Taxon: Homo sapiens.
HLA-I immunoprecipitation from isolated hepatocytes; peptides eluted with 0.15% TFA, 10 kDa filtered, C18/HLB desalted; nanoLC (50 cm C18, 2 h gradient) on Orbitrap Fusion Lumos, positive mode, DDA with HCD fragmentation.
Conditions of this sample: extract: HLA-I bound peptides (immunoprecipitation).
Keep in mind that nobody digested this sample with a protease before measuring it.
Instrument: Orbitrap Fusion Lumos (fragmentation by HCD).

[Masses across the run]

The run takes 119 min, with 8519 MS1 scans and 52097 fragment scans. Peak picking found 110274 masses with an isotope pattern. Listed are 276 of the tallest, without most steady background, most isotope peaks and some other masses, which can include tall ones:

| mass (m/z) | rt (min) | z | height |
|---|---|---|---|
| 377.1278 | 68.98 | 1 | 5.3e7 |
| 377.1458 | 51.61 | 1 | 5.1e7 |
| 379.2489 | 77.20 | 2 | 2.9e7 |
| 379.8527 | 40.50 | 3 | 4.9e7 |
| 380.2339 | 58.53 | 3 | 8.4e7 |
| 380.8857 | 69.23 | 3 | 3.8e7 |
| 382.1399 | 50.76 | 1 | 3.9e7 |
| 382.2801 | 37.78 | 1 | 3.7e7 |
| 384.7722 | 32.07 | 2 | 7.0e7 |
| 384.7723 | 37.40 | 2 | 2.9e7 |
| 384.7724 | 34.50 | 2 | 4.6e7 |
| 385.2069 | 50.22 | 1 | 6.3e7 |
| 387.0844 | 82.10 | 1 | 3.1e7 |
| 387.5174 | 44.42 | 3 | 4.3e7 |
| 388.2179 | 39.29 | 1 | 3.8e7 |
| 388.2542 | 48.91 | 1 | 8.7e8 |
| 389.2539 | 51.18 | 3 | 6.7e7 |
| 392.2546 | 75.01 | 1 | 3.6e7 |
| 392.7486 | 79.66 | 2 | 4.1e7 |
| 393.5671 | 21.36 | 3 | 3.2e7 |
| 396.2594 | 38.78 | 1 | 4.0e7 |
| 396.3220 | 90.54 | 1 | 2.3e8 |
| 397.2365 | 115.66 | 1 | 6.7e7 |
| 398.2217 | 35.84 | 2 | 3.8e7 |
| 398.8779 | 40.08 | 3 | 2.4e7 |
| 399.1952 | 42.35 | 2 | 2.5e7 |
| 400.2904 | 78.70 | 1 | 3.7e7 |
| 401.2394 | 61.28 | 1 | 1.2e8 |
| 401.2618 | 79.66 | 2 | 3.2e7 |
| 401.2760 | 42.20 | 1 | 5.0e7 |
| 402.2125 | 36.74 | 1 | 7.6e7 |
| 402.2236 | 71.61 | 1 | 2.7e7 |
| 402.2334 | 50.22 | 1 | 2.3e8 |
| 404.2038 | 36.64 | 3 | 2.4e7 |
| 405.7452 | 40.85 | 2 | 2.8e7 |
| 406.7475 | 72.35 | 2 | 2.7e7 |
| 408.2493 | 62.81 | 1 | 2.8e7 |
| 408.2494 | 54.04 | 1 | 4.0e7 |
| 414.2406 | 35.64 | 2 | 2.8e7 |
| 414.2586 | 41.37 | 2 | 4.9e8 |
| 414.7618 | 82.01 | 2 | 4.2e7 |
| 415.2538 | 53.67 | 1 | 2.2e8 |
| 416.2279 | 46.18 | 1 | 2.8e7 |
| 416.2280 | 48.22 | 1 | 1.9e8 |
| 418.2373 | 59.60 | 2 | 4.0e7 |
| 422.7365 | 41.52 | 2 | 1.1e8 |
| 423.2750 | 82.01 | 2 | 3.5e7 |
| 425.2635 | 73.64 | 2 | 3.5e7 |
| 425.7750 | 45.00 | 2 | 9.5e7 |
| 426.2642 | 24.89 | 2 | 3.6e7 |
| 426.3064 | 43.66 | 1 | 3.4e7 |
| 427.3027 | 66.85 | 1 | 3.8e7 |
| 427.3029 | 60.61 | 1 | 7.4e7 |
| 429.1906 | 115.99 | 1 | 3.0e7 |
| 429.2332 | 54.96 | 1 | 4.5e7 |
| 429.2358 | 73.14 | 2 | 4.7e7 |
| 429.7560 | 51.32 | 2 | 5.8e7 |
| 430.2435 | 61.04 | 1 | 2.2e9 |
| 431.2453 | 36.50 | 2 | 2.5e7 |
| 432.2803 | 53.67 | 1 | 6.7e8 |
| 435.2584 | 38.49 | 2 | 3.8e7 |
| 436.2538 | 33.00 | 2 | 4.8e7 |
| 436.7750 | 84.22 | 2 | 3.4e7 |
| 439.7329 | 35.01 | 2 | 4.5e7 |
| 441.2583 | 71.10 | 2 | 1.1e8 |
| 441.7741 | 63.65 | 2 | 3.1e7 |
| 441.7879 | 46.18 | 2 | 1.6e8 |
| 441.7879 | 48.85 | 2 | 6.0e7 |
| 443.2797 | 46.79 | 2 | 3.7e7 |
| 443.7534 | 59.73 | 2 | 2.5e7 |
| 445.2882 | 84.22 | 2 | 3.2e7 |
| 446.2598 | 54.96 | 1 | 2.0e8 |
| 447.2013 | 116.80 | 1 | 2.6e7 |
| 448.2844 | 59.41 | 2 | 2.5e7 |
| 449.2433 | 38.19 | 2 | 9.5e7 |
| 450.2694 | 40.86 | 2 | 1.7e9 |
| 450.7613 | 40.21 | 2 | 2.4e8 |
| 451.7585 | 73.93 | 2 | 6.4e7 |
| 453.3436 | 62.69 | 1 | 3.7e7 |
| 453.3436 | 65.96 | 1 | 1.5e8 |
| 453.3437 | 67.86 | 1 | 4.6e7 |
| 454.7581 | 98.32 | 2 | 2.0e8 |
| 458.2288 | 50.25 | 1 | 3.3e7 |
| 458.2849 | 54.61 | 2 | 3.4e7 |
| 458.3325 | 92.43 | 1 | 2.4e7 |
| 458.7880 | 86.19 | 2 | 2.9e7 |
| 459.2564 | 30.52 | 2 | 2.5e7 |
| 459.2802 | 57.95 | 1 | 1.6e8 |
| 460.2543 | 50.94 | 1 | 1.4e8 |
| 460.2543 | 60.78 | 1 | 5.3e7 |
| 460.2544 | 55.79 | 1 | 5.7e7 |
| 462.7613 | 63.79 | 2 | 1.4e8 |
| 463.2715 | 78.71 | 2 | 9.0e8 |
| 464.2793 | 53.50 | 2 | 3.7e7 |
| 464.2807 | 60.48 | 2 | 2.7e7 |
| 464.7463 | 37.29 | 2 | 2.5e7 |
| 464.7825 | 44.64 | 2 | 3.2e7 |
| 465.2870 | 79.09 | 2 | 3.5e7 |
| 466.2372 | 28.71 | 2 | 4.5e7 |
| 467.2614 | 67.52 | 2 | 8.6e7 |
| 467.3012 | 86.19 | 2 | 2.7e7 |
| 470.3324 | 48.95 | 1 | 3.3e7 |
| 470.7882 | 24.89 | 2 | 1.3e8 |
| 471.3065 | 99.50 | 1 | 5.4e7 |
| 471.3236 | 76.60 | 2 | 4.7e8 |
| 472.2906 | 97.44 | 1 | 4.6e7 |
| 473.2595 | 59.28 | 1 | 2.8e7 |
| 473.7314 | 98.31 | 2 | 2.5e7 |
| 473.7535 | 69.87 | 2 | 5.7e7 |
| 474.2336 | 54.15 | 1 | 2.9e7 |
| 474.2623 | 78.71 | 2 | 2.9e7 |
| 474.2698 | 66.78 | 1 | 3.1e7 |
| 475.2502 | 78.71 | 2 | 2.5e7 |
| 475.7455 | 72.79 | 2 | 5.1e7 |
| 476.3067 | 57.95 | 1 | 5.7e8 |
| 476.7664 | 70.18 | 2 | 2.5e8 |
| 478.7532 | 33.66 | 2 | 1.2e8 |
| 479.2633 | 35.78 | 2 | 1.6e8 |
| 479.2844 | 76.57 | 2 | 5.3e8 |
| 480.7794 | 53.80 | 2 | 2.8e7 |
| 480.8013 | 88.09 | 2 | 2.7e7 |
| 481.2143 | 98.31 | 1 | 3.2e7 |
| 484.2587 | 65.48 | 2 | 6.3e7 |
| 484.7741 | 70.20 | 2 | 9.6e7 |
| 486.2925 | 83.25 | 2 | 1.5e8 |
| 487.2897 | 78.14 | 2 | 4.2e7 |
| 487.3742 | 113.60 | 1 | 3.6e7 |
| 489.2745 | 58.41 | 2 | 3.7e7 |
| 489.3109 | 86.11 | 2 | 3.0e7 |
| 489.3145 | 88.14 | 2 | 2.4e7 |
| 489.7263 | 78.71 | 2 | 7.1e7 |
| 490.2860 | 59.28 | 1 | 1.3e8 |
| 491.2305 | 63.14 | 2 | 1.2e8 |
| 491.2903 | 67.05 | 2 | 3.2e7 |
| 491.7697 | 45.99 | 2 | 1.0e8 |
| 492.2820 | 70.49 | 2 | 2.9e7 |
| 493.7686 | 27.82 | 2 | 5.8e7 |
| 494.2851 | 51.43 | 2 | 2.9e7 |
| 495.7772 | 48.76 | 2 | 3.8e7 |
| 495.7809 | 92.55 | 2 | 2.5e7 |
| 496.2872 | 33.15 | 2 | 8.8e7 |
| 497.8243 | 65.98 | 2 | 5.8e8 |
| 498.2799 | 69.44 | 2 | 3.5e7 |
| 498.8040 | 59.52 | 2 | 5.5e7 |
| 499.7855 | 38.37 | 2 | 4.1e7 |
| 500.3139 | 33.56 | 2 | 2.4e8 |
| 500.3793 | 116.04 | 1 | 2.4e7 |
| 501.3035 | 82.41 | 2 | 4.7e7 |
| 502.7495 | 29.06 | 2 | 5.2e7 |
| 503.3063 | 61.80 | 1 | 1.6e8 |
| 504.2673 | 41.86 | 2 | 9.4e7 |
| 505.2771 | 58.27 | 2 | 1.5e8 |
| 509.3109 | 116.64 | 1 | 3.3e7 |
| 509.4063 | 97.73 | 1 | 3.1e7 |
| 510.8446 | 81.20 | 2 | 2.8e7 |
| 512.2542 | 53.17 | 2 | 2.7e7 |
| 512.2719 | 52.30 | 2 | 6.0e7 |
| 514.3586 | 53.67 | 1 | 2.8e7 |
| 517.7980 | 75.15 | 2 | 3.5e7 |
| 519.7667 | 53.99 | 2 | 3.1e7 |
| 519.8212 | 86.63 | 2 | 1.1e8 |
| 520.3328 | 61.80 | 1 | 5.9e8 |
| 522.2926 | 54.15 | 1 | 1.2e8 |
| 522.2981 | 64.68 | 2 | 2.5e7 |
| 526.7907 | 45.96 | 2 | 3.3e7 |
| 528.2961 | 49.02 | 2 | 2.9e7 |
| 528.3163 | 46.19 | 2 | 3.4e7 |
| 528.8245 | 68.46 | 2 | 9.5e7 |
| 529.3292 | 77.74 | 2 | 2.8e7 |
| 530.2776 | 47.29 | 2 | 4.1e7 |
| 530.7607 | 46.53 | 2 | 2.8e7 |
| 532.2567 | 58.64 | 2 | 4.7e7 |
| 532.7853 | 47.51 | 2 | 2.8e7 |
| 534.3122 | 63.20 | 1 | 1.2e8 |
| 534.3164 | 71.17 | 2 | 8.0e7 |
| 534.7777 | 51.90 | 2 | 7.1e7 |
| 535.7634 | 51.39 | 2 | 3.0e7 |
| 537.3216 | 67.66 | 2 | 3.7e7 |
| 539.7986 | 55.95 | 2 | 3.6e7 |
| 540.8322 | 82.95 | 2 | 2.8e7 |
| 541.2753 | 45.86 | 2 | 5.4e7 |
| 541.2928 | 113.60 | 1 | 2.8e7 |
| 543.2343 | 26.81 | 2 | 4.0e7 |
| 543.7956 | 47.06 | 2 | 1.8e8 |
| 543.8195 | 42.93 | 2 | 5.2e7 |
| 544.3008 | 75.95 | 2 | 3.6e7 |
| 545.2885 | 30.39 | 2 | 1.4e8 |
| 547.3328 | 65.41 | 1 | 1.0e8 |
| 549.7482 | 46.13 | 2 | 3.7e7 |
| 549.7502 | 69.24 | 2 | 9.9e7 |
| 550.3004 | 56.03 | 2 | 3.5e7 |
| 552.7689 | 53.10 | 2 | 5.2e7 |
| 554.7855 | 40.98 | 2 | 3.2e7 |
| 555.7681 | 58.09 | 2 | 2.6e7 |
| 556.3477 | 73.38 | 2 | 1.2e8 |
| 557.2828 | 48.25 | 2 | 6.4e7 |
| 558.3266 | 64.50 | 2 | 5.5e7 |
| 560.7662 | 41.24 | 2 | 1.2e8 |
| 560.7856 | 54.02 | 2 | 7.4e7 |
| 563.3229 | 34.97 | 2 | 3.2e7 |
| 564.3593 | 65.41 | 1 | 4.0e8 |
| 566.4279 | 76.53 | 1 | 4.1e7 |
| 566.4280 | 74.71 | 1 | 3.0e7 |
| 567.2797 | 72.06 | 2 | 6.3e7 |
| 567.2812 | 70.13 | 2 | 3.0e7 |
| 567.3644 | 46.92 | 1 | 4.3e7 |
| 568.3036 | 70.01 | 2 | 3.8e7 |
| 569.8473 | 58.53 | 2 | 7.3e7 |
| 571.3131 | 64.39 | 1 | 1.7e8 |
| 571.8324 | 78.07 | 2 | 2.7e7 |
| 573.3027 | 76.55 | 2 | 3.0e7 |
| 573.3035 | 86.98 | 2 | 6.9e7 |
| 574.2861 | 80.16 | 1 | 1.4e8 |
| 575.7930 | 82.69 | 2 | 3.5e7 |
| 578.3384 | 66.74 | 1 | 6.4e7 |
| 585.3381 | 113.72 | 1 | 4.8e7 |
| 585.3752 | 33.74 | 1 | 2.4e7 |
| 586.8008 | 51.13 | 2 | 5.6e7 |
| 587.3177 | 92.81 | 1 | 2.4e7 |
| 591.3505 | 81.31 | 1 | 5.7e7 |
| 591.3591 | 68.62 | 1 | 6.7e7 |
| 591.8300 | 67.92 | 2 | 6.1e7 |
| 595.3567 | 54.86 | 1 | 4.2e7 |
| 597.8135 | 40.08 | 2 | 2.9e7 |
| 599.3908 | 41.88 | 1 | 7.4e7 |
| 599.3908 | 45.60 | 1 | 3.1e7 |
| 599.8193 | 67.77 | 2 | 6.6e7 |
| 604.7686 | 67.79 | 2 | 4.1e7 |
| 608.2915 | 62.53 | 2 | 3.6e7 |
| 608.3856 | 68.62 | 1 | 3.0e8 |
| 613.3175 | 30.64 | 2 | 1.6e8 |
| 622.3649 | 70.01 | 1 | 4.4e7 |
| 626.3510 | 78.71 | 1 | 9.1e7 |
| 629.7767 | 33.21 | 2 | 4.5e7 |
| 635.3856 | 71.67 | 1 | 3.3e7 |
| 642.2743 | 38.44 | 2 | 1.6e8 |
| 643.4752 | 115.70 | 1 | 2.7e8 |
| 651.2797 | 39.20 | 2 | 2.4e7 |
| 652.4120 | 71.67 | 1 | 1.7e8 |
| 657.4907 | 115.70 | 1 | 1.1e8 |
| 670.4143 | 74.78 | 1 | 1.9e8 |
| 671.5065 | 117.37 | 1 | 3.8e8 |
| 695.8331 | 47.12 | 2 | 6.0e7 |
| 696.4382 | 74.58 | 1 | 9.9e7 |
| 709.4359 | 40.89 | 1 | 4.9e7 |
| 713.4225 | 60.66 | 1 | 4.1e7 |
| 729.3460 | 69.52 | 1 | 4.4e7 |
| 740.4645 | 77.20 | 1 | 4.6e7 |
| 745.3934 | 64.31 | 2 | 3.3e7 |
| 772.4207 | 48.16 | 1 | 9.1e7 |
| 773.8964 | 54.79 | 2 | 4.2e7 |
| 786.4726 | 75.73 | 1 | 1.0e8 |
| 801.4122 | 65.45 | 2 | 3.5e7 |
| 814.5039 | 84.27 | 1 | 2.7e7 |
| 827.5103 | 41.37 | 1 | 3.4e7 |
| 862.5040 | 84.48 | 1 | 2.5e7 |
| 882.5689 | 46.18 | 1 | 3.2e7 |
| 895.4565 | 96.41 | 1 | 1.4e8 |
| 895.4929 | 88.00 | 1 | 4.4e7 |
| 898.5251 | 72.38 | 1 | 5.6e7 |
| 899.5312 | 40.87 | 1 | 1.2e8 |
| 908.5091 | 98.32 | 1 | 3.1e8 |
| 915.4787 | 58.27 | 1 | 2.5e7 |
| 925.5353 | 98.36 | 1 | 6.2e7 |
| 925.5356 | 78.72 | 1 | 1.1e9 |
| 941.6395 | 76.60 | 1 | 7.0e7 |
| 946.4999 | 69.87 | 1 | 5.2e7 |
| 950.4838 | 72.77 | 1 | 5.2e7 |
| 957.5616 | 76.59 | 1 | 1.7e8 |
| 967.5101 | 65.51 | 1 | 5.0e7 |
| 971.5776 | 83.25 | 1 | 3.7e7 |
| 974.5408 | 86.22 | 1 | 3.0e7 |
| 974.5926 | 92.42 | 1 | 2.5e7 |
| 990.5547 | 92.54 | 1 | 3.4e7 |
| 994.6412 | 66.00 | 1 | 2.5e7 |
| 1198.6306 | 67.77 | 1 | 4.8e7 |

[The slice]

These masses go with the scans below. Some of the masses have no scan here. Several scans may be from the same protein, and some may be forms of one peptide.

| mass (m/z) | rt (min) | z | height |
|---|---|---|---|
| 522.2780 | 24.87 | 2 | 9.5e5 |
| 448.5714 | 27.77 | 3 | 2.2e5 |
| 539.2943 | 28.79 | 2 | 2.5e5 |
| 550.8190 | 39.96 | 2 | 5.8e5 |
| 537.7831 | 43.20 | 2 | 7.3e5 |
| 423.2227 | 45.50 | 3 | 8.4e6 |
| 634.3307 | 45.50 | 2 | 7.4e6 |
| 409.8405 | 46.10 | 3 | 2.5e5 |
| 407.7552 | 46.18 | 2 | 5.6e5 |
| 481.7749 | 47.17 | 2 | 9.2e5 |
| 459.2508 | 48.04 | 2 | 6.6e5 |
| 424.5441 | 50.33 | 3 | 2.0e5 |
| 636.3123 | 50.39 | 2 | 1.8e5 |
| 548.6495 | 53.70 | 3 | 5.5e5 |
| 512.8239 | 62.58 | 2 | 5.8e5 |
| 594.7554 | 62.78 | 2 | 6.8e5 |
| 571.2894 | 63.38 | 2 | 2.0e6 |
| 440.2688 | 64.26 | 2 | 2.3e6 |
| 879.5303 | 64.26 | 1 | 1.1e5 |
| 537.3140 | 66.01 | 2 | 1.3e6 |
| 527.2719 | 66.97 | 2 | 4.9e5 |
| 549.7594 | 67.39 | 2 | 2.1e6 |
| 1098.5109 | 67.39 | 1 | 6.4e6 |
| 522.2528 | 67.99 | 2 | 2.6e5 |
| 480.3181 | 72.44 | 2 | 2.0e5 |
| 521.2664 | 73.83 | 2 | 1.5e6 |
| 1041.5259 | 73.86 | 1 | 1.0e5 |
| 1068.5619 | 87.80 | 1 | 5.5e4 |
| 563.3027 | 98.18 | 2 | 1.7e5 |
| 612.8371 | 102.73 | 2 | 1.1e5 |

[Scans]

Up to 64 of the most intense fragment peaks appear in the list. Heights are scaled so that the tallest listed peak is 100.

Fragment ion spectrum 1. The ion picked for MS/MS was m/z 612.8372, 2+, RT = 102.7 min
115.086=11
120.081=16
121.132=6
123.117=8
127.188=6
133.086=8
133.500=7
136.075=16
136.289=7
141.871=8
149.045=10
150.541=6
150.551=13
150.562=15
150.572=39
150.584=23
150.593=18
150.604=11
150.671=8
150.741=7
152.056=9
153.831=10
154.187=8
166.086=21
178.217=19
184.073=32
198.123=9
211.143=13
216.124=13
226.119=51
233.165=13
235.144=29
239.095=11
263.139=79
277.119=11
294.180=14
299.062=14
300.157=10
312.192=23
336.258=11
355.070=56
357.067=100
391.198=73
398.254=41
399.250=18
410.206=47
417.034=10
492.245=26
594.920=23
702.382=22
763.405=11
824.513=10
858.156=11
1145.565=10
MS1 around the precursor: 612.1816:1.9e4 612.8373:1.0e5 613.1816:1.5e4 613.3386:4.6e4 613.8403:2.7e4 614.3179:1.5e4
Annotated peaks: 166.086 [y1 +F], 391.198 [y3 +PQ], 492.245 [y4 +T], 702.382 [y6 +PI], 263.139 [b2 +VY], 410.206 [b3 +F], 277.119 [y2-NH3], 235.144 [a2], 294.180 [internal PIT-H2O], 312.192 [internal PIT], 120.081 [imm(F)], 136.075 [imm(Y)]
Assignment: VYFLPITPQF
Estimated probability: 0.99
From: Carbamoyl-phosphate synthase [ammonia], mitochondrial (CPS1, P31327)

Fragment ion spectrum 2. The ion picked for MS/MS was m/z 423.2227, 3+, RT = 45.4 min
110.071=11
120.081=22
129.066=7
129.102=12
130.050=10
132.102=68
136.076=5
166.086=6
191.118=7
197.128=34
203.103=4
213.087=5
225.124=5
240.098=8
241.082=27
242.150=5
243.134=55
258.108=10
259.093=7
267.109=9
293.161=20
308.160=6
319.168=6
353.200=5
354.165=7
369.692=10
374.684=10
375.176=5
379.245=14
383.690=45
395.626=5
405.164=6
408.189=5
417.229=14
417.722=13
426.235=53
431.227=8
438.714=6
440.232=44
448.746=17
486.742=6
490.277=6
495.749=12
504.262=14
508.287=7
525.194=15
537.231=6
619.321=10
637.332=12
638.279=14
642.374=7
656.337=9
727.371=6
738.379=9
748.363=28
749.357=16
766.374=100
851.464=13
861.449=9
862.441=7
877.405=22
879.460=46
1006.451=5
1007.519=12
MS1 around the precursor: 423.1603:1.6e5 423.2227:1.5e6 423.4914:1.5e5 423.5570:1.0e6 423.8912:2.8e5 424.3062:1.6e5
Annotated peaks: 132.102 [y1 +L], 379.245 [b3 +KLH], 508.287 [b4 +E], 637.332 [b5 +E], 319.168 [b5++], 766.374 [b6 +E], 383.690 [b6++], 879.460 [b7 +I], 440.232 [b7++], 1007.519 [b8 +Q], 504.262 [b8++], 243.134 [y2-H2O], 490.277 [b4-H2O], 619.321 [b5-H2O], 748.363 [b6-H2O], 374.684 [b6-H2O++], 375.176 [b6-NH3++], 861.449 [b7-H2O], 431.227 [b7-H2O++], 495.749 [b8-NH3++], 738.379 [a6], 851.464 [a7], 240.098 [internal QE-H2O], 241.082 [internal EE-H2O], 242.150 [internal IQ], 258.108 [internal QE], 259.093 [internal EE], 267.109 [internal HE], 525.194 [internal HEEE], 110.071 [imm(H)]
Assignment: KLHEEEIQEL
Estimated probability: 0.99
From: Vimentin (VIM, P08670)

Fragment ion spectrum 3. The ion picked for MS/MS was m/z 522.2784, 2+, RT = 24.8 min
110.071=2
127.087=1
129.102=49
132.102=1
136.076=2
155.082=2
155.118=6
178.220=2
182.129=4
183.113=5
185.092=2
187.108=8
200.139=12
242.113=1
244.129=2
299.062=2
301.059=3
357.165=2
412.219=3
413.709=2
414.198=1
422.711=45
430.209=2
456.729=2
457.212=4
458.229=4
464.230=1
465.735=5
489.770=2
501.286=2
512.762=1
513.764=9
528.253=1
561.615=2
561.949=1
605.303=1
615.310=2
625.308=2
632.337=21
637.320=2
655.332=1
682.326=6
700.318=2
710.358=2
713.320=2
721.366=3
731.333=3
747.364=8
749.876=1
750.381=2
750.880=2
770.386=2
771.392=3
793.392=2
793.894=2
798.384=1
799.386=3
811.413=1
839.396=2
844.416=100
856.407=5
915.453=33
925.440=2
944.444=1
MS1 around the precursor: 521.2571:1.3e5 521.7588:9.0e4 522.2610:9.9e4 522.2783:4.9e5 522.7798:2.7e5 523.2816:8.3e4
Annotated peaks: 132.102 [y1 +L], 632.337 [y5], 747.364 [y6 +D], 844.416 [y7 +P], 422.711 [y7++], 915.453 [y8 +A], 458.229 [y8++], 200.139 [b2 +KA], 412.219 [b4 +PD], 456.729 [b8++], 615.310 [y5-NH3], 413.709 [y7-H2O++], 414.198 [y7-NH3++], 182.129 [b2-H2O], 183.113 [b2-NH3], 793.392 [b7-H2O], 513.764 [prec-NH3++], 713.320 [internal PDNRET]
Assignment: KAPDNRETL
Estimated probability: 0.99
From: Dolichyl-diphosphooligosaccharide--protein glycosyltransferase subunit STT3B (STT3B, Q8TCJ2)

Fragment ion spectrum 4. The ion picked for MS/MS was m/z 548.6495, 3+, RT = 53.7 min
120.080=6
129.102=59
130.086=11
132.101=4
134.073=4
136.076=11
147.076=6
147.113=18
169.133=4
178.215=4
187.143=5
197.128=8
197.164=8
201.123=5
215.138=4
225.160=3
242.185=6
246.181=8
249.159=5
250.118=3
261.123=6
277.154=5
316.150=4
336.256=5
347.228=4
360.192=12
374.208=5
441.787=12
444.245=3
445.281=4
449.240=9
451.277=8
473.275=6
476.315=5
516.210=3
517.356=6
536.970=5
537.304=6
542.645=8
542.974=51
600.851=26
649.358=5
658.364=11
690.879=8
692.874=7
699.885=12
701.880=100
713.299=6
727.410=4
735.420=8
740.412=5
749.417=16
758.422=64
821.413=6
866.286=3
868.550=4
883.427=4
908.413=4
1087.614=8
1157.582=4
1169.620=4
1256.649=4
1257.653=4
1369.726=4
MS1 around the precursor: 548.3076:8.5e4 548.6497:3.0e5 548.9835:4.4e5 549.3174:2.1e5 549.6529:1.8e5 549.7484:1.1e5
Annotated peaks: 147.113 [y1 +K], 246.181 [y2 +V], 347.228 [y3 +T], 451.277 [y8++], 1087.614 [y10 +GE], 600.851 [y11++ +I], 658.364 [y12++ +D], 701.880 [y13++ +S], 758.422 [y14++ +L], 242.185 [b2 +KL], 444.245 [b4 +SD], 649.358 [b12++], 699.885 [b13++ +T], 749.417 [b14++ +V], 129.102 [y1-H2O], 130.086 [y1-NH3], 215.138 [y4-NH3++], 692.874 [y13-H2O++], 225.160 [b2-NH3], 690.879 [b13-H2O++], 740.412 [b14-H2O++], 542.645 [prec-H2O+++], 542.974 [prec-NH3+++], 201.123 [internal LS], 316.150 [internal LSD]
Assignment: KLSDIGEGIREVTVK
Estimated probability: 0.99
From: Lipoamide acyltransferase component of branched-chain alpha-keto acid dehydrogenase complex, mitochondrial (DBT, P11182)

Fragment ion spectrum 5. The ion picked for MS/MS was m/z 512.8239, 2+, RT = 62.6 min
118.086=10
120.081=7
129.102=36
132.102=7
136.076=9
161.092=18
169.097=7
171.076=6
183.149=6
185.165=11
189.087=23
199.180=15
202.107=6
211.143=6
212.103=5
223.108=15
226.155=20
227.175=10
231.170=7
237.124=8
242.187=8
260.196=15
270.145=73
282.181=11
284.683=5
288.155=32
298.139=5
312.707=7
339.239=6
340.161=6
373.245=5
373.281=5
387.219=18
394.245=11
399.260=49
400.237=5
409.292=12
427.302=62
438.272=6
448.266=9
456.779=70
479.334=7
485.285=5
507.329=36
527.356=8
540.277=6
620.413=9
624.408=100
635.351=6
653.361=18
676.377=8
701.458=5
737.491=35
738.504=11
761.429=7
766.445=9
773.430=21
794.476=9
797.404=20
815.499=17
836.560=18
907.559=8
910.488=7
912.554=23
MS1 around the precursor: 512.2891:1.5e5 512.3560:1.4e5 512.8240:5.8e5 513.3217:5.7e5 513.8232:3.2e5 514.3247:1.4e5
Annotated peaks: 118.086 [y1 +V], 231.170 [y2 +L], 399.260 [y4 +PA], 527.356 [y5 +K], 624.408 [y6 +P], 312.707 [y6++], 737.491 [y7 +L], 836.560 [y8 +V], 189.087 [b2 +TS], 288.155 [b3 +V], 794.476 [b8], 907.559 [b9 +L], 171.076 [b2-H2O], 270.145 [b3-H2O], 161.092 [a2], 282.181 [internal PAL], 339.239 [internal LPK], 394.245 [internal PKPA], 507.329 [internal PKPAL]
Assignment: TSVLPKPALV
Estimated probability: 0.99
From: Carbamoyl-phosphate synthase [ammonia], mitochondrial (CPS1, P31327)
Apparently also in the isolation window: LPNQTVLKI/2 at m/z 513.32, with 132.102 [y1], 211.143 [b2], 260.196 [y2], 373.281 [y3], 653.361 [b6], 701.458 [y6], 766.445 [b7], 815.499 [y7], 912.554 [y8]

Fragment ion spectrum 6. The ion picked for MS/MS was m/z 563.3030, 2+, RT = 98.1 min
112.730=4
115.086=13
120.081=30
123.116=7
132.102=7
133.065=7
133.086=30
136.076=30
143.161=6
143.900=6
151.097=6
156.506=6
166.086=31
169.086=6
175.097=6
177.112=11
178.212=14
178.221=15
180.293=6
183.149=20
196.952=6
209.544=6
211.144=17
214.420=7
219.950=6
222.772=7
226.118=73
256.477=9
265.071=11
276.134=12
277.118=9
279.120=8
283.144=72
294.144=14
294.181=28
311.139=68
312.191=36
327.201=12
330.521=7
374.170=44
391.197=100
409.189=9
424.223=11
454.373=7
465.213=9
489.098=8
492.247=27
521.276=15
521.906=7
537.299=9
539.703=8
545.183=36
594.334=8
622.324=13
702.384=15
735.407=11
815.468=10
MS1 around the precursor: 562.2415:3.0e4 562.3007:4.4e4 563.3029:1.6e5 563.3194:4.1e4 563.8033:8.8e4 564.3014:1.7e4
Against scan 1, this peptide measures about 99.07 Da lighter. The peaks in common include scan 1's y1, y3, y4 and y6. Shifted by that mass: scan 1's b3 to 311.139 (b2 here).
Annotated peaks: 166.086 [y1 +F], 294.144 [y2 +Q], 391.197 [y3 +P], 492.247 [y4 +T], 702.384 [y6 +PI], 815.468 [y7 +L], 311.139 [b2 +YF], 424.223 [b3 +L], 521.276 [b4 +P], 735.407 [b6 +IT], 276.134 [y2-H2O], 277.118 [y2-NH3], 374.170 [y3-NH3], 283.144 [a2], 183.149 [internal LP-CO], 211.144 [internal LP], 226.118 [internal PQ], 294.181 [internal PIT-H2O], 312.191 [internal PIT], 537.299 [internal PITPQ], 120.081 [imm(F)], 136.076 [imm(Y)]
Assignment: YFLPITPQF
Estimated probability: 0.99
From: Carbamoyl-phosphate synthase [ammonia], mitochondrial (CPS1, P31327)

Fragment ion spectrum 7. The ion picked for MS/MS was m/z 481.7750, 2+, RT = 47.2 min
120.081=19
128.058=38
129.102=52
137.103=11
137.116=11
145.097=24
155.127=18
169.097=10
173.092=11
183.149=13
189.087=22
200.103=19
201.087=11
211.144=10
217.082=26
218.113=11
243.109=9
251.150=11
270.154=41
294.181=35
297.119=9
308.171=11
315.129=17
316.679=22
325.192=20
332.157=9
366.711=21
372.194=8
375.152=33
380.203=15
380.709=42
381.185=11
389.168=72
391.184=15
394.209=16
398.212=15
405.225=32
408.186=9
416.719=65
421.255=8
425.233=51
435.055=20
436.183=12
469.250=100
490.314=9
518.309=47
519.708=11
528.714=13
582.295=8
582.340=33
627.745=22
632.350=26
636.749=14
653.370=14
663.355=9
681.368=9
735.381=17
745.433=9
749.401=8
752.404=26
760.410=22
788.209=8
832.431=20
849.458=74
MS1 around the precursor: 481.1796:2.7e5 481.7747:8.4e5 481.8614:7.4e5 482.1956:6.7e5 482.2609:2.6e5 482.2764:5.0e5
Annotated peaks: 218.113 [y2 +QA], 332.157 [y3 +N], 582.295 [y5 +HI], 681.368 [y6 +V], 752.404 [y7 +A], 849.458 [y8 +P], 425.233 [y8++], 211.144 [b2 +IP], 518.309 [b5 +AVH], 745.433 [b7 +IN], 200.103 [y2-H2O], 201.087 [y2-NH3], 315.129 [y3-NH3], 735.381 [y7-NH3], 832.431 [y8-NH3], 416.719 [y8-NH3++], 183.149 [a2], 490.314 [a5], 308.171 [internal AVH], 405.225 [internal PAVH], 421.255 [internal AVHI], 632.350 [internal PAVHIN]
Assignment: IPAVHINQA
Estimated probability: 0.85
Competing matches: IPAHVNLGAA, probability 0.10
The fragments do not clearly separate these candidates.
From: Arf-GAP with GTPase, ANK repeat and PH domain-containing protein 3 (AGAP3, Q96P47)

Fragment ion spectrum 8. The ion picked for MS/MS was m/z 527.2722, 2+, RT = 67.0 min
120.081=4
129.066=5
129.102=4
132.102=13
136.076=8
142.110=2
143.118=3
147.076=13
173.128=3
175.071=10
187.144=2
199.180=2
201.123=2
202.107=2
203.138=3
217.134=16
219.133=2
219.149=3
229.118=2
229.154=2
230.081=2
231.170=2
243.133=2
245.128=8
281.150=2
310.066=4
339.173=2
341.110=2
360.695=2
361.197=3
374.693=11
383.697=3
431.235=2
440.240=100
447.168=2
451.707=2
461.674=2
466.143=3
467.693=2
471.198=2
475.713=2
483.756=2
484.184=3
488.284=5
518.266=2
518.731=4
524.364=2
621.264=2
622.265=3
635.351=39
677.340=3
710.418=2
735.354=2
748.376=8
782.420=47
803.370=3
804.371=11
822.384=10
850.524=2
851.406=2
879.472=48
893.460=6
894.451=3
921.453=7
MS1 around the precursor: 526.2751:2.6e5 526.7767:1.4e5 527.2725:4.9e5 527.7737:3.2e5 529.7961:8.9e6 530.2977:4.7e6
Annotated peaks: 132.102 [y1 +L], 203.138 [y2 +A], 488.284 [y4 +RE], 635.351 [y5 +F], 782.420 [y6 +F], 879.472 [y7 +P], 440.240 [y7++], 483.756 [y8++ +S], 175.071 [b2 +SS], 851.406 [b7], 431.235 [y7-H2O++], 147.076 [a2], 518.266 [prec-H2O++], 217.134 [internal PF-CO], 245.128 [internal PF], 677.340 [internal PFFRE], 748.376 [internal PFFREA], 120.081 [imm(F)]
Assignment: SSPFFREAL
Estimated probability: 0.99
From: Zinc finger and BTB domain-containing protein 4 (ZBTB4, Q9P1Z0)

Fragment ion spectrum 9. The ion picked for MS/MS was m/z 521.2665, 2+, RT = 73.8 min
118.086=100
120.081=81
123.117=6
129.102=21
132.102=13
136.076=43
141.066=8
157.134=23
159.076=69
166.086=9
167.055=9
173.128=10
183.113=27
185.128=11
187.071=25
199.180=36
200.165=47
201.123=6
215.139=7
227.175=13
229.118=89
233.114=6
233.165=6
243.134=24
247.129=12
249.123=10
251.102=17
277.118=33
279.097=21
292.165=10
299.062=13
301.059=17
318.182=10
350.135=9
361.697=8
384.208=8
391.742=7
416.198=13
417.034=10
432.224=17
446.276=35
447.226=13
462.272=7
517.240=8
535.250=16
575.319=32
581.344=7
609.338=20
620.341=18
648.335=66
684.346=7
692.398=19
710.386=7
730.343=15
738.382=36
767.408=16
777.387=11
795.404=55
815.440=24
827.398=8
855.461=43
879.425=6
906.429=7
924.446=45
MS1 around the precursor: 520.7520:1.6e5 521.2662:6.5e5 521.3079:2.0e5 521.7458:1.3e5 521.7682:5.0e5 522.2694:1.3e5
Annotated peaks: 118.086 [y1 +V], 247.129 [y2 +E], 692.398 [y6], 855.461 [y7 +Y], 187.071 [b2 +DA], 350.135 [b3 +Y], 535.250 [b5 +KG], 648.335 [b6 +L], 795.404 [b7 +F], 924.446 [b8 +E], 229.118 [y2-H2O], 517.240 [b5-H2O], 777.387 [b7-H2O], 906.429 [b8-H2O], 159.076 [a2], 620.341 [a6], 767.408 [a7], 249.123 [internal FE-CO], 277.118 [internal FE], 292.165 [internal YK], 318.182 [internal GLF], 446.276 [internal KGLF], 447.226 [internal GLFE], 462.272 [internal YKGL], 120.081 [imm(F)], 136.076 [imm(Y)]
Assignment: DAYKGLFEV
Estimated probability: 0.99
From: Adipocyte plasma membrane-associated protein (APMAP, Q9HDC9)

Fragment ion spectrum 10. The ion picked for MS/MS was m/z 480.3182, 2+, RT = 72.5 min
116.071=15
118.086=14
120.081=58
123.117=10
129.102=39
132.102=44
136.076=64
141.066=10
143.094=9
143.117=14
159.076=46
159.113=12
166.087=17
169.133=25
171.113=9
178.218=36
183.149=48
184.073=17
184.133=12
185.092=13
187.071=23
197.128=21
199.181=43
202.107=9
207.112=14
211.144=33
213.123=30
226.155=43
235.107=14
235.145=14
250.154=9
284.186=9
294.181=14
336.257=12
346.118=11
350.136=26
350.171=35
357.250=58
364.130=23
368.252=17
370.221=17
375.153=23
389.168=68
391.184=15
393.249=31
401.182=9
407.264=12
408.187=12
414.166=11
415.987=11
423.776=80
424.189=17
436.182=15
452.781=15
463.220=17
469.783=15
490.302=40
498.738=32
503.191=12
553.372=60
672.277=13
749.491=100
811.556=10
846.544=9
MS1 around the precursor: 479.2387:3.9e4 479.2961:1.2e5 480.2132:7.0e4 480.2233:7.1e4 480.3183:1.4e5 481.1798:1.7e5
Annotated peaks: 132.102 [y1 +I], 357.250 [y3 +PK], 553.372 [y5 +PV], 749.491 [y7 +PV], 846.544 [y8 +P], 423.776 [y8++], 211.144 [b2 +LP], 407.264 [b4 +PV], 183.149 [a2], 294.181 [internal PPV], 393.249 [internal PVPV], 490.302 [internal PPVPV]
Assignment: LPPVPVPKI
Estimated probability: 0.99
From: Growth hormone receptor (GHR, P10912)

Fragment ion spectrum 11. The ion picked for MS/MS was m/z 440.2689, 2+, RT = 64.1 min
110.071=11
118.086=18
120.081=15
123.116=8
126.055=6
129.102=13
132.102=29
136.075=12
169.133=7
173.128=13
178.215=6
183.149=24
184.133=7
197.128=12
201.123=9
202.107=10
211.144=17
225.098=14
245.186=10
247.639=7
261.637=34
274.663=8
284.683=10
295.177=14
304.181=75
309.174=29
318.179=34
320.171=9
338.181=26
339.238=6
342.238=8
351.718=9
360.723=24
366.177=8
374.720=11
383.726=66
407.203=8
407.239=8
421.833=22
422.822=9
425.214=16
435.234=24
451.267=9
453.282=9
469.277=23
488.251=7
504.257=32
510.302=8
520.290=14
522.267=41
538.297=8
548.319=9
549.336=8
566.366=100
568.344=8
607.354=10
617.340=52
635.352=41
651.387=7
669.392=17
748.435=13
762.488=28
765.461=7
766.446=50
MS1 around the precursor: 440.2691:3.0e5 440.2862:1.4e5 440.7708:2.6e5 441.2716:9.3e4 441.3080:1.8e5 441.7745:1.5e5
Annotated peaks: 132.102 [y1 +I], 245.186 [y2 +I], 469.277 [y4 +HS], 568.344 [y5 +V], 669.392 [y6 +T], 766.446 [y7 +P], 383.726 [y7++], 211.144 [b2 +LP], 548.319 [b5 +TVH], 274.663 [b5++], 635.352 [b6 +S], 318.179 [b6++], 748.435 [b7 +I], 374.720 [b7++], 451.267 [y4-H2O], 651.387 [y6-H2O], 617.340 [b6-H2O], 309.174 [b6-H2O++], 183.149 [a2], 607.354 [a6], 320.171 [internal TVH-H2O], 338.181 [internal TVH], 425.214 [internal TVHS], 435.234 [internal PTVH], 522.267 [internal PTVHS], 110.071 [imm(H)]
Assignment: LPTVHSII
Estimated probability: 0.95
From: Eukaryotic translation initiation factor 3 subunit C-like protein (EIF3CL, B5ME19) (or a close relative)

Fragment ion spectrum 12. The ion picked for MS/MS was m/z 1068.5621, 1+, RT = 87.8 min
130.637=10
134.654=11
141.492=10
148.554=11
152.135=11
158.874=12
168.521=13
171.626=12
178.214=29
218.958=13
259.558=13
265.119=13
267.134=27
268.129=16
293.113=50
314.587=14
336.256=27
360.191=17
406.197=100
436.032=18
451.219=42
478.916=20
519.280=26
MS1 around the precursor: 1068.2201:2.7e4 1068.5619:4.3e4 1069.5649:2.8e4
Annotated peaks: 267.134 [y2 +TF], 451.219 [y4 +PS], 293.113 [b2 +EY], 406.197 [b3 +I], 519.280 [b4 +L], 265.119 [a2]
Assignment: EYILVPSTF
Estimated probability: 0.99
From: Calpain-2 catalytic subunit (CAPN2, P17655)

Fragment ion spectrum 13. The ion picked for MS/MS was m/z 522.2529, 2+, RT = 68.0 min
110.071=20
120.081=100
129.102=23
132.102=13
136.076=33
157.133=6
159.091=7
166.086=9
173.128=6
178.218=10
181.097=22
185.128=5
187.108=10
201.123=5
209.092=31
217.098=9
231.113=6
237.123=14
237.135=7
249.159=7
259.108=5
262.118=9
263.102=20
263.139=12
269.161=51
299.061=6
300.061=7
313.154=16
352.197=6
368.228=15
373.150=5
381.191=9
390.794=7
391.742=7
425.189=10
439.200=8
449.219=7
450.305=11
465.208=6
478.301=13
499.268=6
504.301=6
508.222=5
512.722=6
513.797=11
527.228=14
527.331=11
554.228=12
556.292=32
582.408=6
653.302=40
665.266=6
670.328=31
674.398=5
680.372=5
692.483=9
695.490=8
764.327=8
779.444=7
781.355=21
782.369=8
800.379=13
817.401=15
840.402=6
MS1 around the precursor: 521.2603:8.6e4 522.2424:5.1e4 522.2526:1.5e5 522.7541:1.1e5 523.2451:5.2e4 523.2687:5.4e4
Annotated peaks: 132.102 [y1 +I], 269.161 [y2 +H], 368.228 [y3 +V], 499.268 [y4 +M], 556.292 [y5 +G], 670.328 [y6 +N], 817.401 [y7 +F], 653.302 [y6-NH3], 800.379 [y7-NH3], 449.219 [y8-NH3++], 209.092 [b2-H2O], 527.228 [b5-H2O], 237.135 [internal VH], 262.118 [internal FN], 110.071 [imm(H)], 120.081 [imm(F)]
Assignment: EPFNGMVHI
Estimated probability: 0.99
From: Complement receptor type 1 (CR1, P17927)

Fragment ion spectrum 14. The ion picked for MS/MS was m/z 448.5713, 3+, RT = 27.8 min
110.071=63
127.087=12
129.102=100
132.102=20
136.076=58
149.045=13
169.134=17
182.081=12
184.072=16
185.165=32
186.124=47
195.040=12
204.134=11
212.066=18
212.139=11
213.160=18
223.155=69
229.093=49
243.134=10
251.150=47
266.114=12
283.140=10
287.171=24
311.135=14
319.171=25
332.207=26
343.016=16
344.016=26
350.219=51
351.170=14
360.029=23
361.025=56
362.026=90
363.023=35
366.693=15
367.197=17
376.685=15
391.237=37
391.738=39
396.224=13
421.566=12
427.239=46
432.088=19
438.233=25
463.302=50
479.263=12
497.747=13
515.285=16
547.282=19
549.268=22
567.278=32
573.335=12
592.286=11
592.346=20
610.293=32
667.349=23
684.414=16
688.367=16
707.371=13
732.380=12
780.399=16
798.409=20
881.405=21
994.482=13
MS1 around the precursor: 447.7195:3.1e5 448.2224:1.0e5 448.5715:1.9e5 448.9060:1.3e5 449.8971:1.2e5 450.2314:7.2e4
Annotated peaks: 204.134 [y2 +KG], 351.170 [y3 +M(+15.99)], 479.263 [y4 +K], 319.171 [y6++ +GT], 376.685 [y7++ +D], 881.405 [y8 +E], 994.482 [y9 +L], 497.747 [y9++], 547.282 [y10++ +V], 251.150 [b2 +HI], 350.219 [b3 +V], 463.302 [b4 +L], 592.346 [b5 +E], 707.371 [b6 +D], 186.124 [y2-H2O], 287.171 [y3-CH4SO], 573.335 [y6-CH4SO], 688.367 [y7-CH4SO], 515.285 [y10-CH4SO++], 332.207 [b3-H2O], 223.155 [a2], 427.239 [prec-CH4SO+++], 110.071 [imm(H)]
Assignment: HIVLEDGTKM(+15.99)KG
Estimated probability: 0.99
From: Carbamoyl-phosphate synthase [ammonia], mitochondrial (CPS1, P31327)

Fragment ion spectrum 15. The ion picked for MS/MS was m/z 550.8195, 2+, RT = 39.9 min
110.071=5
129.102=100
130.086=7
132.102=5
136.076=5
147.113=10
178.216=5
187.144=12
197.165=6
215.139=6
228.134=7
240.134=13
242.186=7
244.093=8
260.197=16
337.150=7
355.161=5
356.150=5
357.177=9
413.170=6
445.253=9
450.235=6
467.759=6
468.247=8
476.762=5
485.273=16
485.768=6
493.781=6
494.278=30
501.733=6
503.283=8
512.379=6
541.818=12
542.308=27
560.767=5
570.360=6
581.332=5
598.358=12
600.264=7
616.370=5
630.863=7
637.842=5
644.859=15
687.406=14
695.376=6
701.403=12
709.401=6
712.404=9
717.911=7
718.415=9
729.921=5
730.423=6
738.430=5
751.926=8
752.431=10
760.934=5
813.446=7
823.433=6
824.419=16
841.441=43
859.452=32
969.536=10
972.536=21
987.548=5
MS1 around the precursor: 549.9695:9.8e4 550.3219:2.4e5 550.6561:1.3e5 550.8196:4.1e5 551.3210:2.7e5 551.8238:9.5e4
Annotated peaks: 132.102 [y1 +I], 260.197 [y2 +K], 503.283 [y4 +NE], 616.370 [y5 +I], 859.452 [y7 +NE], 972.536 [y8 +L], 242.186 [b2 +KL], 485.273 [b4 +NE], 598.358 [b5 +I], 712.404 [b6 +N], 841.441 [b7 +E], 969.536 [b8 +K], 468.247 [b4-NH3], 581.332 [b5-NH3], 695.376 [b6-NH3], 823.433 [b7-H2O], 824.419 [b7-NH3], 476.762 [b8-NH3++], 570.360 [a5], 813.446 [a7], 541.818 [prec-H2O++], 542.308 [prec-NH3++], 357.177 [internal LNE]
Assignment: KLNEINEKI
Estimated probability: 0.99
From: Carbamoyl-phosphate synthase [ammonia], mitochondrial (CPS1, P31327)

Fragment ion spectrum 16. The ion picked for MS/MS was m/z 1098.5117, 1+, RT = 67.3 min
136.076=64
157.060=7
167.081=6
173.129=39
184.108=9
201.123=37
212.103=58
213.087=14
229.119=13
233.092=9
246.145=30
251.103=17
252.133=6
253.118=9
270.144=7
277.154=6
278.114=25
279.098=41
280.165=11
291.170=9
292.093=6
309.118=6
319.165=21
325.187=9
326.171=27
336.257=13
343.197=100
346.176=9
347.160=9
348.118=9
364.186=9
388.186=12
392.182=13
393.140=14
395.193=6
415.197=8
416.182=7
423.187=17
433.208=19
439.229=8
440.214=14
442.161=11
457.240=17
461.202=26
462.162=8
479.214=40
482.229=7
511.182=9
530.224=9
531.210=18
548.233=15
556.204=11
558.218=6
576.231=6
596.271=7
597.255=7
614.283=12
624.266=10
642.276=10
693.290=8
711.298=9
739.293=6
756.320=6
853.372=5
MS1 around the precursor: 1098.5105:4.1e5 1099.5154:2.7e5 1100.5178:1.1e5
Annotated peaks: 246.145 [y2 +NL], 343.197 [y3 +P], 457.240 [y4 +N], 201.123 [b2 +SL], 364.186 [b3 +Y], 479.214 [b4 +D], 642.276 [b5 +Y], 756.320 [b6 +N], 853.372 [b7 +P], 325.187 [y3-H2O], 439.229 [y4-H2O], 440.214 [y4-NH3], 461.202 [b4-H2O], 624.266 [b5-H2O], 739.293 [b6-NH3], 173.129 [a2], 614.283 [a5], 184.108 [internal NP-CO], 212.103 [internal NP], 251.103 [internal YD-CO], 277.154 [internal LY], 278.114 [internal YN], 279.098 [internal YD], 392.182 [internal LYD], 393.140 [internal DYN], 442.161 [internal YDY], 556.204 [internal YDYN], 136.076 [imm(Y)]
Assignment: SLYDYNPNL
Estimated probability: 0.99
From: Eukaryotic translation initiation factor 3 subunit C-like protein (EIF3CL, B5ME19) (or a close relative)

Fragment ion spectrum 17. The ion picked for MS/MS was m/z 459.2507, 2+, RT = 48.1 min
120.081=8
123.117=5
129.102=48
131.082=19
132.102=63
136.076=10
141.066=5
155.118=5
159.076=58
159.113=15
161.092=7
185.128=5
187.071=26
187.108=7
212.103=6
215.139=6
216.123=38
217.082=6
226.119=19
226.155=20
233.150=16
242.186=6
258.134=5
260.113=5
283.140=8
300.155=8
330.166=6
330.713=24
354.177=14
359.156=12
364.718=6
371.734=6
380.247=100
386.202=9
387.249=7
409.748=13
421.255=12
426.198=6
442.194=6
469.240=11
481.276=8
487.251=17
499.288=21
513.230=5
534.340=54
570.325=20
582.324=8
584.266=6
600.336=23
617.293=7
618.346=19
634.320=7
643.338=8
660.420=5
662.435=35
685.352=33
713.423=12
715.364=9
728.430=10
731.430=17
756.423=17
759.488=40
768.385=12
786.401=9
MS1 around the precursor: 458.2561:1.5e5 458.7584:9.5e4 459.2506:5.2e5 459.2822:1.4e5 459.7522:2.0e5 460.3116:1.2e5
Annotated peaks: 132.102 [y1 +I], 233.150 [y2 +T], 618.346 [y6], 731.430 [y7 +L], 187.071 [b2 +DA], 300.155 [b3 +L], 499.288 [b5 +KA], 570.325 [b6 +A], 685.352 [b7 +D], 786.401 [b8 +T], 215.139 [y2-H2O], 330.166 [y3-H2O], 600.336 [y6-H2O], 713.423 [y7-H2O], 481.276 [b5-H2O], 768.385 [b8-H2O], 159.076 [a2], 359.156 [internal AADT], 386.202 [internal KAAD]
Assignment: DALKAADTI
Estimated probability: 0.99
From: Carbamoyl-phosphate synthase [ammonia], mitochondrial (CPS1, P31327)

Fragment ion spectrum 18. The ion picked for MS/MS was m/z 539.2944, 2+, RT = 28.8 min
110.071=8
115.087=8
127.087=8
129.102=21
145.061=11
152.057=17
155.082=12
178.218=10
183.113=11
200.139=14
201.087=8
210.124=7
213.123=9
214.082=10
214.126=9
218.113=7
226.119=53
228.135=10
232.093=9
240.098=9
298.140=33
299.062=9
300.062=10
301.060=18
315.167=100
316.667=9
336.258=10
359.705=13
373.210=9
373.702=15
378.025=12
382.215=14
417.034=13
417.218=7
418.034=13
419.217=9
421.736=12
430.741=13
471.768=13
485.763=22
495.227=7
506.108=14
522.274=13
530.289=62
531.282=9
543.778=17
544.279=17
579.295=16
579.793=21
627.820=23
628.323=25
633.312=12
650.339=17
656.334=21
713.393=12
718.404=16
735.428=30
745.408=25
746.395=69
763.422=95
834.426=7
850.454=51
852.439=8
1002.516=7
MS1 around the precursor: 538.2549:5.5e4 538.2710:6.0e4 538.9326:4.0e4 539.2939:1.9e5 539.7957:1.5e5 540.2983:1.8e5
Annotated peaks: 218.113 [y2 +QA], 315.167 [y3 +P], 713.393 [y6 +REI], 850.454 [y7 +H], 228.135 [b2 +QV], 650.339 [b5 +HRE], 763.422 [b6 +I], 382.215 [b6++], 430.741 [b7++ +P], 201.087 [y2-NH3], 298.140 [y3-NH3], 417.218 [y7-NH3++], 210.124 [b2-H2O], 633.312 [b5-NH3], 316.667 [b5-H2O++], 745.408 [b6-H2O], 746.395 [b6-NH3], 373.210 [b6-H2O++], 373.702 [b6-NH3++], 421.736 [b7-H2O++], 485.763 [b8-H2O++], 200.139 [a2], 735.428 [a6], 530.289 [prec-H2O++], 226.119 [internal PQ], 110.071 [imm(H)]
Assignment: QVHREIPQA
Estimated probability: 0.99
From: Catenin delta-1 (CTNND1, O60716)

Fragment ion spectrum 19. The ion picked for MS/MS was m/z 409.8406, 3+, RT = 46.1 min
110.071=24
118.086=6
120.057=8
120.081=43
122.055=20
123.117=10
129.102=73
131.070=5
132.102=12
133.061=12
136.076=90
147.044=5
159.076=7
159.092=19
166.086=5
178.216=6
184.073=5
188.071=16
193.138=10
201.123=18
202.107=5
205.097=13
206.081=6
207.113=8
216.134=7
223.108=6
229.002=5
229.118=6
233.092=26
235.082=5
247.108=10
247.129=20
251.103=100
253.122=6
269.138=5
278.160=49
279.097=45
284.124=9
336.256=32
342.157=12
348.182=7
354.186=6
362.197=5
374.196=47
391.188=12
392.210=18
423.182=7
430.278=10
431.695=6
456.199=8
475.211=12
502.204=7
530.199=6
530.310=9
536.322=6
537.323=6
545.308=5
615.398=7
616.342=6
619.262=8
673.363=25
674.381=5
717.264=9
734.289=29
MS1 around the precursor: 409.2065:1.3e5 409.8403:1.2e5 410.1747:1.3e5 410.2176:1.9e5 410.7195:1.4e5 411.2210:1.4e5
Annotated peaks: 205.097 [y1 +W], 342.157 [y2 +H], 456.199 [y3 +N], 619.262 [y4 +Y], 734.289 [y5 +D], 431.695 [y6++ +K], 475.211 [y7++ +S], 279.097 [b2 +DY], 717.264 [y5-NH3], 423.182 [y6-NH3++], 251.103 [a2], 530.199 [internal DYNH], 110.071 [imm(H)], 136.076 [imm(Y)], 159.092 [imm(W)]
Assignment: DYSKDYNHW
Estimated probability: 0.99
From: Carbamoyl-phosphate synthase [ammonia], mitochondrial (CPS1, P31327)

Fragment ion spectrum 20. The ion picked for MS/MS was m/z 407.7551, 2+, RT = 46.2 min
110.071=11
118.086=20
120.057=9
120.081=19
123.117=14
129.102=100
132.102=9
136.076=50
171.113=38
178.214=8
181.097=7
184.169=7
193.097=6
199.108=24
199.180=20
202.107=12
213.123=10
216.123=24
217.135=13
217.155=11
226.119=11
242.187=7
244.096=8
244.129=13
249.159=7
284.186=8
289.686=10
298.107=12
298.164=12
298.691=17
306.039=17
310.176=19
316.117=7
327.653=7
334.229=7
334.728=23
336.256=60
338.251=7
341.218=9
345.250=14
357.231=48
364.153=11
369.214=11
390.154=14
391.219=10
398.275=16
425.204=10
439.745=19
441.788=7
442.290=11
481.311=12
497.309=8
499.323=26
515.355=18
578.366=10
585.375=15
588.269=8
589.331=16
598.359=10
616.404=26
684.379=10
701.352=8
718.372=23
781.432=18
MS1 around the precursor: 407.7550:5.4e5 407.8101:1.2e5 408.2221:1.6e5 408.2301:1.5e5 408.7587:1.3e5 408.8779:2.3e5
Annotated peaks: 118.086 [y1 +V], 217.155 [y2 +V], 345.250 [y3 +K], 515.355 [y5 +GI], 616.404 [y6 +T], 357.231 [y7++ +P], 199.108 [b2 +TP], 598.359 [b6], 181.097 [b2-H2O], 171.113 [a2], 369.214 [internal PTGI], 398.275 [internal GIKV], 497.309 [internal PTGIK]
Assignment: TPTGIKVV
Estimated probability: 0.98
From: Trafficking protein particle complex subunit 1 (TRAPPC1, Q9Y5R8)

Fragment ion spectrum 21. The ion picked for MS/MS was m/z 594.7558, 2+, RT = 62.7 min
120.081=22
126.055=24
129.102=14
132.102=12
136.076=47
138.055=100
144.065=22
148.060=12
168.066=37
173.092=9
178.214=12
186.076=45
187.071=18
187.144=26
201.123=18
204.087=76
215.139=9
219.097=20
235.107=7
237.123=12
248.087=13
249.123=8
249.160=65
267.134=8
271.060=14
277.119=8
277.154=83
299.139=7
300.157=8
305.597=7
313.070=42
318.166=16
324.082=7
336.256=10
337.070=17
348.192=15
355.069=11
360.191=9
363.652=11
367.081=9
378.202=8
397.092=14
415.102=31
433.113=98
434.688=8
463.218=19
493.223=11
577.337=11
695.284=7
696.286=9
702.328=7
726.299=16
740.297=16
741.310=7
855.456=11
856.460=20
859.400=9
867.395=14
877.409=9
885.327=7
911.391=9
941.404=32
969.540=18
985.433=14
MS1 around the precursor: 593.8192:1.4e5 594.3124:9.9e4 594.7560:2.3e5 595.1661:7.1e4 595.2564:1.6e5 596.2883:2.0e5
Annotated peaks: nothing assigned
Assignment: none found

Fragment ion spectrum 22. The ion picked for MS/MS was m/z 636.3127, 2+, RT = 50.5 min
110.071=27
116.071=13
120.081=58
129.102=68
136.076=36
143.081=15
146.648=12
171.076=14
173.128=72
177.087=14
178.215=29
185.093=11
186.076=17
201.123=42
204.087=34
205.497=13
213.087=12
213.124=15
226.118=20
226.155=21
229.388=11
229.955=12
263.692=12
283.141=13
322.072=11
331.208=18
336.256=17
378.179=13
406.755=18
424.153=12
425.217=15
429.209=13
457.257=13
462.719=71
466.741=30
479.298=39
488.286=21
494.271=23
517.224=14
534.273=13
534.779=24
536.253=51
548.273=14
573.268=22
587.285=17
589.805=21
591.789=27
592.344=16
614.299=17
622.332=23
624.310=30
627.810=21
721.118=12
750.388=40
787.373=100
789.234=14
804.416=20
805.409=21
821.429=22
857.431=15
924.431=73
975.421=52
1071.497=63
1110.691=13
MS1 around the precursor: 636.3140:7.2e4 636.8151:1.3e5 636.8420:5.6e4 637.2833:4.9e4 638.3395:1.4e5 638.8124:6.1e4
Annotated peaks: 177.087 [y2 +SA], 624.310 [y5 +RQY], 787.373 [y6 +Y], 924.431 [y7 +H], 462.719 [y7++], 1071.497 [y8 +F], 536.253 [y8++], 201.123 [b2 +SL], 804.416 [b6], 466.741 [b7++ +Q], 548.273 [b8++ +Y], 591.789 [b9++ +S], 173.128 [a2], 110.071 [imm(H)], 120.081 [imm(F)], 136.076 [imm(Y)]
Assignment: SLFHYRQYSA
Estimated probability: 0.99
From: Carbamoyl-phosphate synthase [ammonia], mitochondrial (CPS1, P31327)

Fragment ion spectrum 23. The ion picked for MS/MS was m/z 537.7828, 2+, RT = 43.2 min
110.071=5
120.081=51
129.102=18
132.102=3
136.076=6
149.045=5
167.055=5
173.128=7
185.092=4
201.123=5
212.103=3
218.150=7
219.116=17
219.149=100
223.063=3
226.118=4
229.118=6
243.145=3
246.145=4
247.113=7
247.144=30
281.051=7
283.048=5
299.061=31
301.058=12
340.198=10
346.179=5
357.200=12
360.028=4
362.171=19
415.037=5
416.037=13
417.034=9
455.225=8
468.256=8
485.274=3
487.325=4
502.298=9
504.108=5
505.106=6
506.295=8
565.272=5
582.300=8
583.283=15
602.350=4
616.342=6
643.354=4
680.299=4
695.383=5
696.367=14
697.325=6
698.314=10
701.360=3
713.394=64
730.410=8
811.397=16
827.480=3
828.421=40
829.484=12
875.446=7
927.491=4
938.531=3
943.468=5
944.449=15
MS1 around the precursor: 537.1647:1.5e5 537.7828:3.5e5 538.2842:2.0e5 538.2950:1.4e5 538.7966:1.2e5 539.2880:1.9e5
Annotated peaks: 132.102 [y1 +L], 246.145 [y2 +N], 502.298 [y4 +KQ], 616.342 [y5 +N], 713.394 [y6 +P], 357.200 [y6++], 828.421 [y7 +D], 927.491 [y8 +V], 247.144 [b2 +FV], 362.171 [b3 +D], 701.360 [b6 +PNK], 943.468 [b8 +QN], 229.118 [y2-NH3], 485.274 [y4-NH3], 696.367 [y6-NH3], 219.149 [a2], 212.103 [internal PN], 243.145 [internal NK], 340.198 [internal PNK], 455.225 [internal DPNK], 468.256 [internal PNKQ], 582.300 [internal PNKQN], 120.081 [imm(F)]
Assignment: FVDPNKQNL
Estimated probability: 0.99
From: Carbamoyl-phosphate synthase [ammonia], mitochondrial (CPS1, P31327)

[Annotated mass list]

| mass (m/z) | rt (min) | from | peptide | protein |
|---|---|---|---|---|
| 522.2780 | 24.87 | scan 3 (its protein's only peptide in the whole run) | KAPDNRETL | STT3B (rests on one peptide) |
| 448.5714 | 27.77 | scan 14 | HIVLEDGTKM(+15.99)KG | CPS1 |
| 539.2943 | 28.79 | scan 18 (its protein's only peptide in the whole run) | QVHREIPQA | CTNND1 (rests on one peptide) |
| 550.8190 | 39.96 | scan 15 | KLNEINEKI | CPS1 |
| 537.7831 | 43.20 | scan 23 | FVDPNKQNL | CPS1 |
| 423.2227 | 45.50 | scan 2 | KLHEEEIQEL | VIM |
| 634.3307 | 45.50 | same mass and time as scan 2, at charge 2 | KLHEEEIQEL | VIM |
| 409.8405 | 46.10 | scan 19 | DYSKDYNHW | CPS1 |
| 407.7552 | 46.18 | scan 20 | TPTGIKVV | TRAPPC1 |
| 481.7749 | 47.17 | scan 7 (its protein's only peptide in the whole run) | IPAVHINQA | AGAP3 (rests on one peptide) |
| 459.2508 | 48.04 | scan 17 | DALKAADTI | CPS1 |
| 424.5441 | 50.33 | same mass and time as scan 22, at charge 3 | SLFHYRQYSA | CPS1 |
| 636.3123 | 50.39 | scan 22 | SLFHYRQYSA | CPS1 |
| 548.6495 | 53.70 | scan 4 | KLSDIGEGIREVTVK | DBT |
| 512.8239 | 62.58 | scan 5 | TSVLPKPALV | CPS1 |
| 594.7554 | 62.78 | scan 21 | unassigned | - |
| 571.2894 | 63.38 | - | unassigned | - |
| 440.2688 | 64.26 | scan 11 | LPTVHSII | EIF3CL (or a close relative) |
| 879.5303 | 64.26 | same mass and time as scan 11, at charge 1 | LPTVHSII | EIF3CL (or a close relative) |
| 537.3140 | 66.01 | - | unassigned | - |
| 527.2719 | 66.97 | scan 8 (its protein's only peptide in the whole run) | SSPFFREAL | ZBTB4 (rests on one peptide) |
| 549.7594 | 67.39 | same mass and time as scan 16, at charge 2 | SLYDYNPNL | EIF3CL (or a close relative) |
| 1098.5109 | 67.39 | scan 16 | SLYDYNPNL | EIF3CL (or a close relative) |
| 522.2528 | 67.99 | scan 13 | EPFNGMVHI | CR1 |
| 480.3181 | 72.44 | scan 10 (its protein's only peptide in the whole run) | LPPVPVPKI | GHR (rests on one peptide) |
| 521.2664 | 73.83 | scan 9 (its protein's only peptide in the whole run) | DAYKGLFEV | APMAP (rests on one peptide) |
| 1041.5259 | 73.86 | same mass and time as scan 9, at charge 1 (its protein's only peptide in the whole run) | DAYKGLFEV | APMAP (rests on one peptide) |
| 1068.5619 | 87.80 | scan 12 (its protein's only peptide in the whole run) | EYILVPSTF | CAPN2 (rests on one peptide) |
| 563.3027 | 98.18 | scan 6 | YFLPITPQF | CPS1 |
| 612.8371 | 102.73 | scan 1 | VYFLPITPQF | CPS1 |

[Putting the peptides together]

- Scans 1, 5, 6, 14, 15, 17, 19, 22 and 23: 9 peptides of Carbamoyl-phosphate synthase [ammonia], mitochondrial (CPS1, P31327). These scans cover residues 47-58, 135-143, 192-200, 407-416, 482-491, 553-561, 572-580 and 1487-1496 of its 1500 residues.
- Scans 11 and 16: 2 peptides of Eukaryotic translation initiation factor 3 subunit C-like protein (EIF3CL, B5ME19). These scans cover residues 382-390 and 816-823 of its 914 residues. Each could also come from a close relative.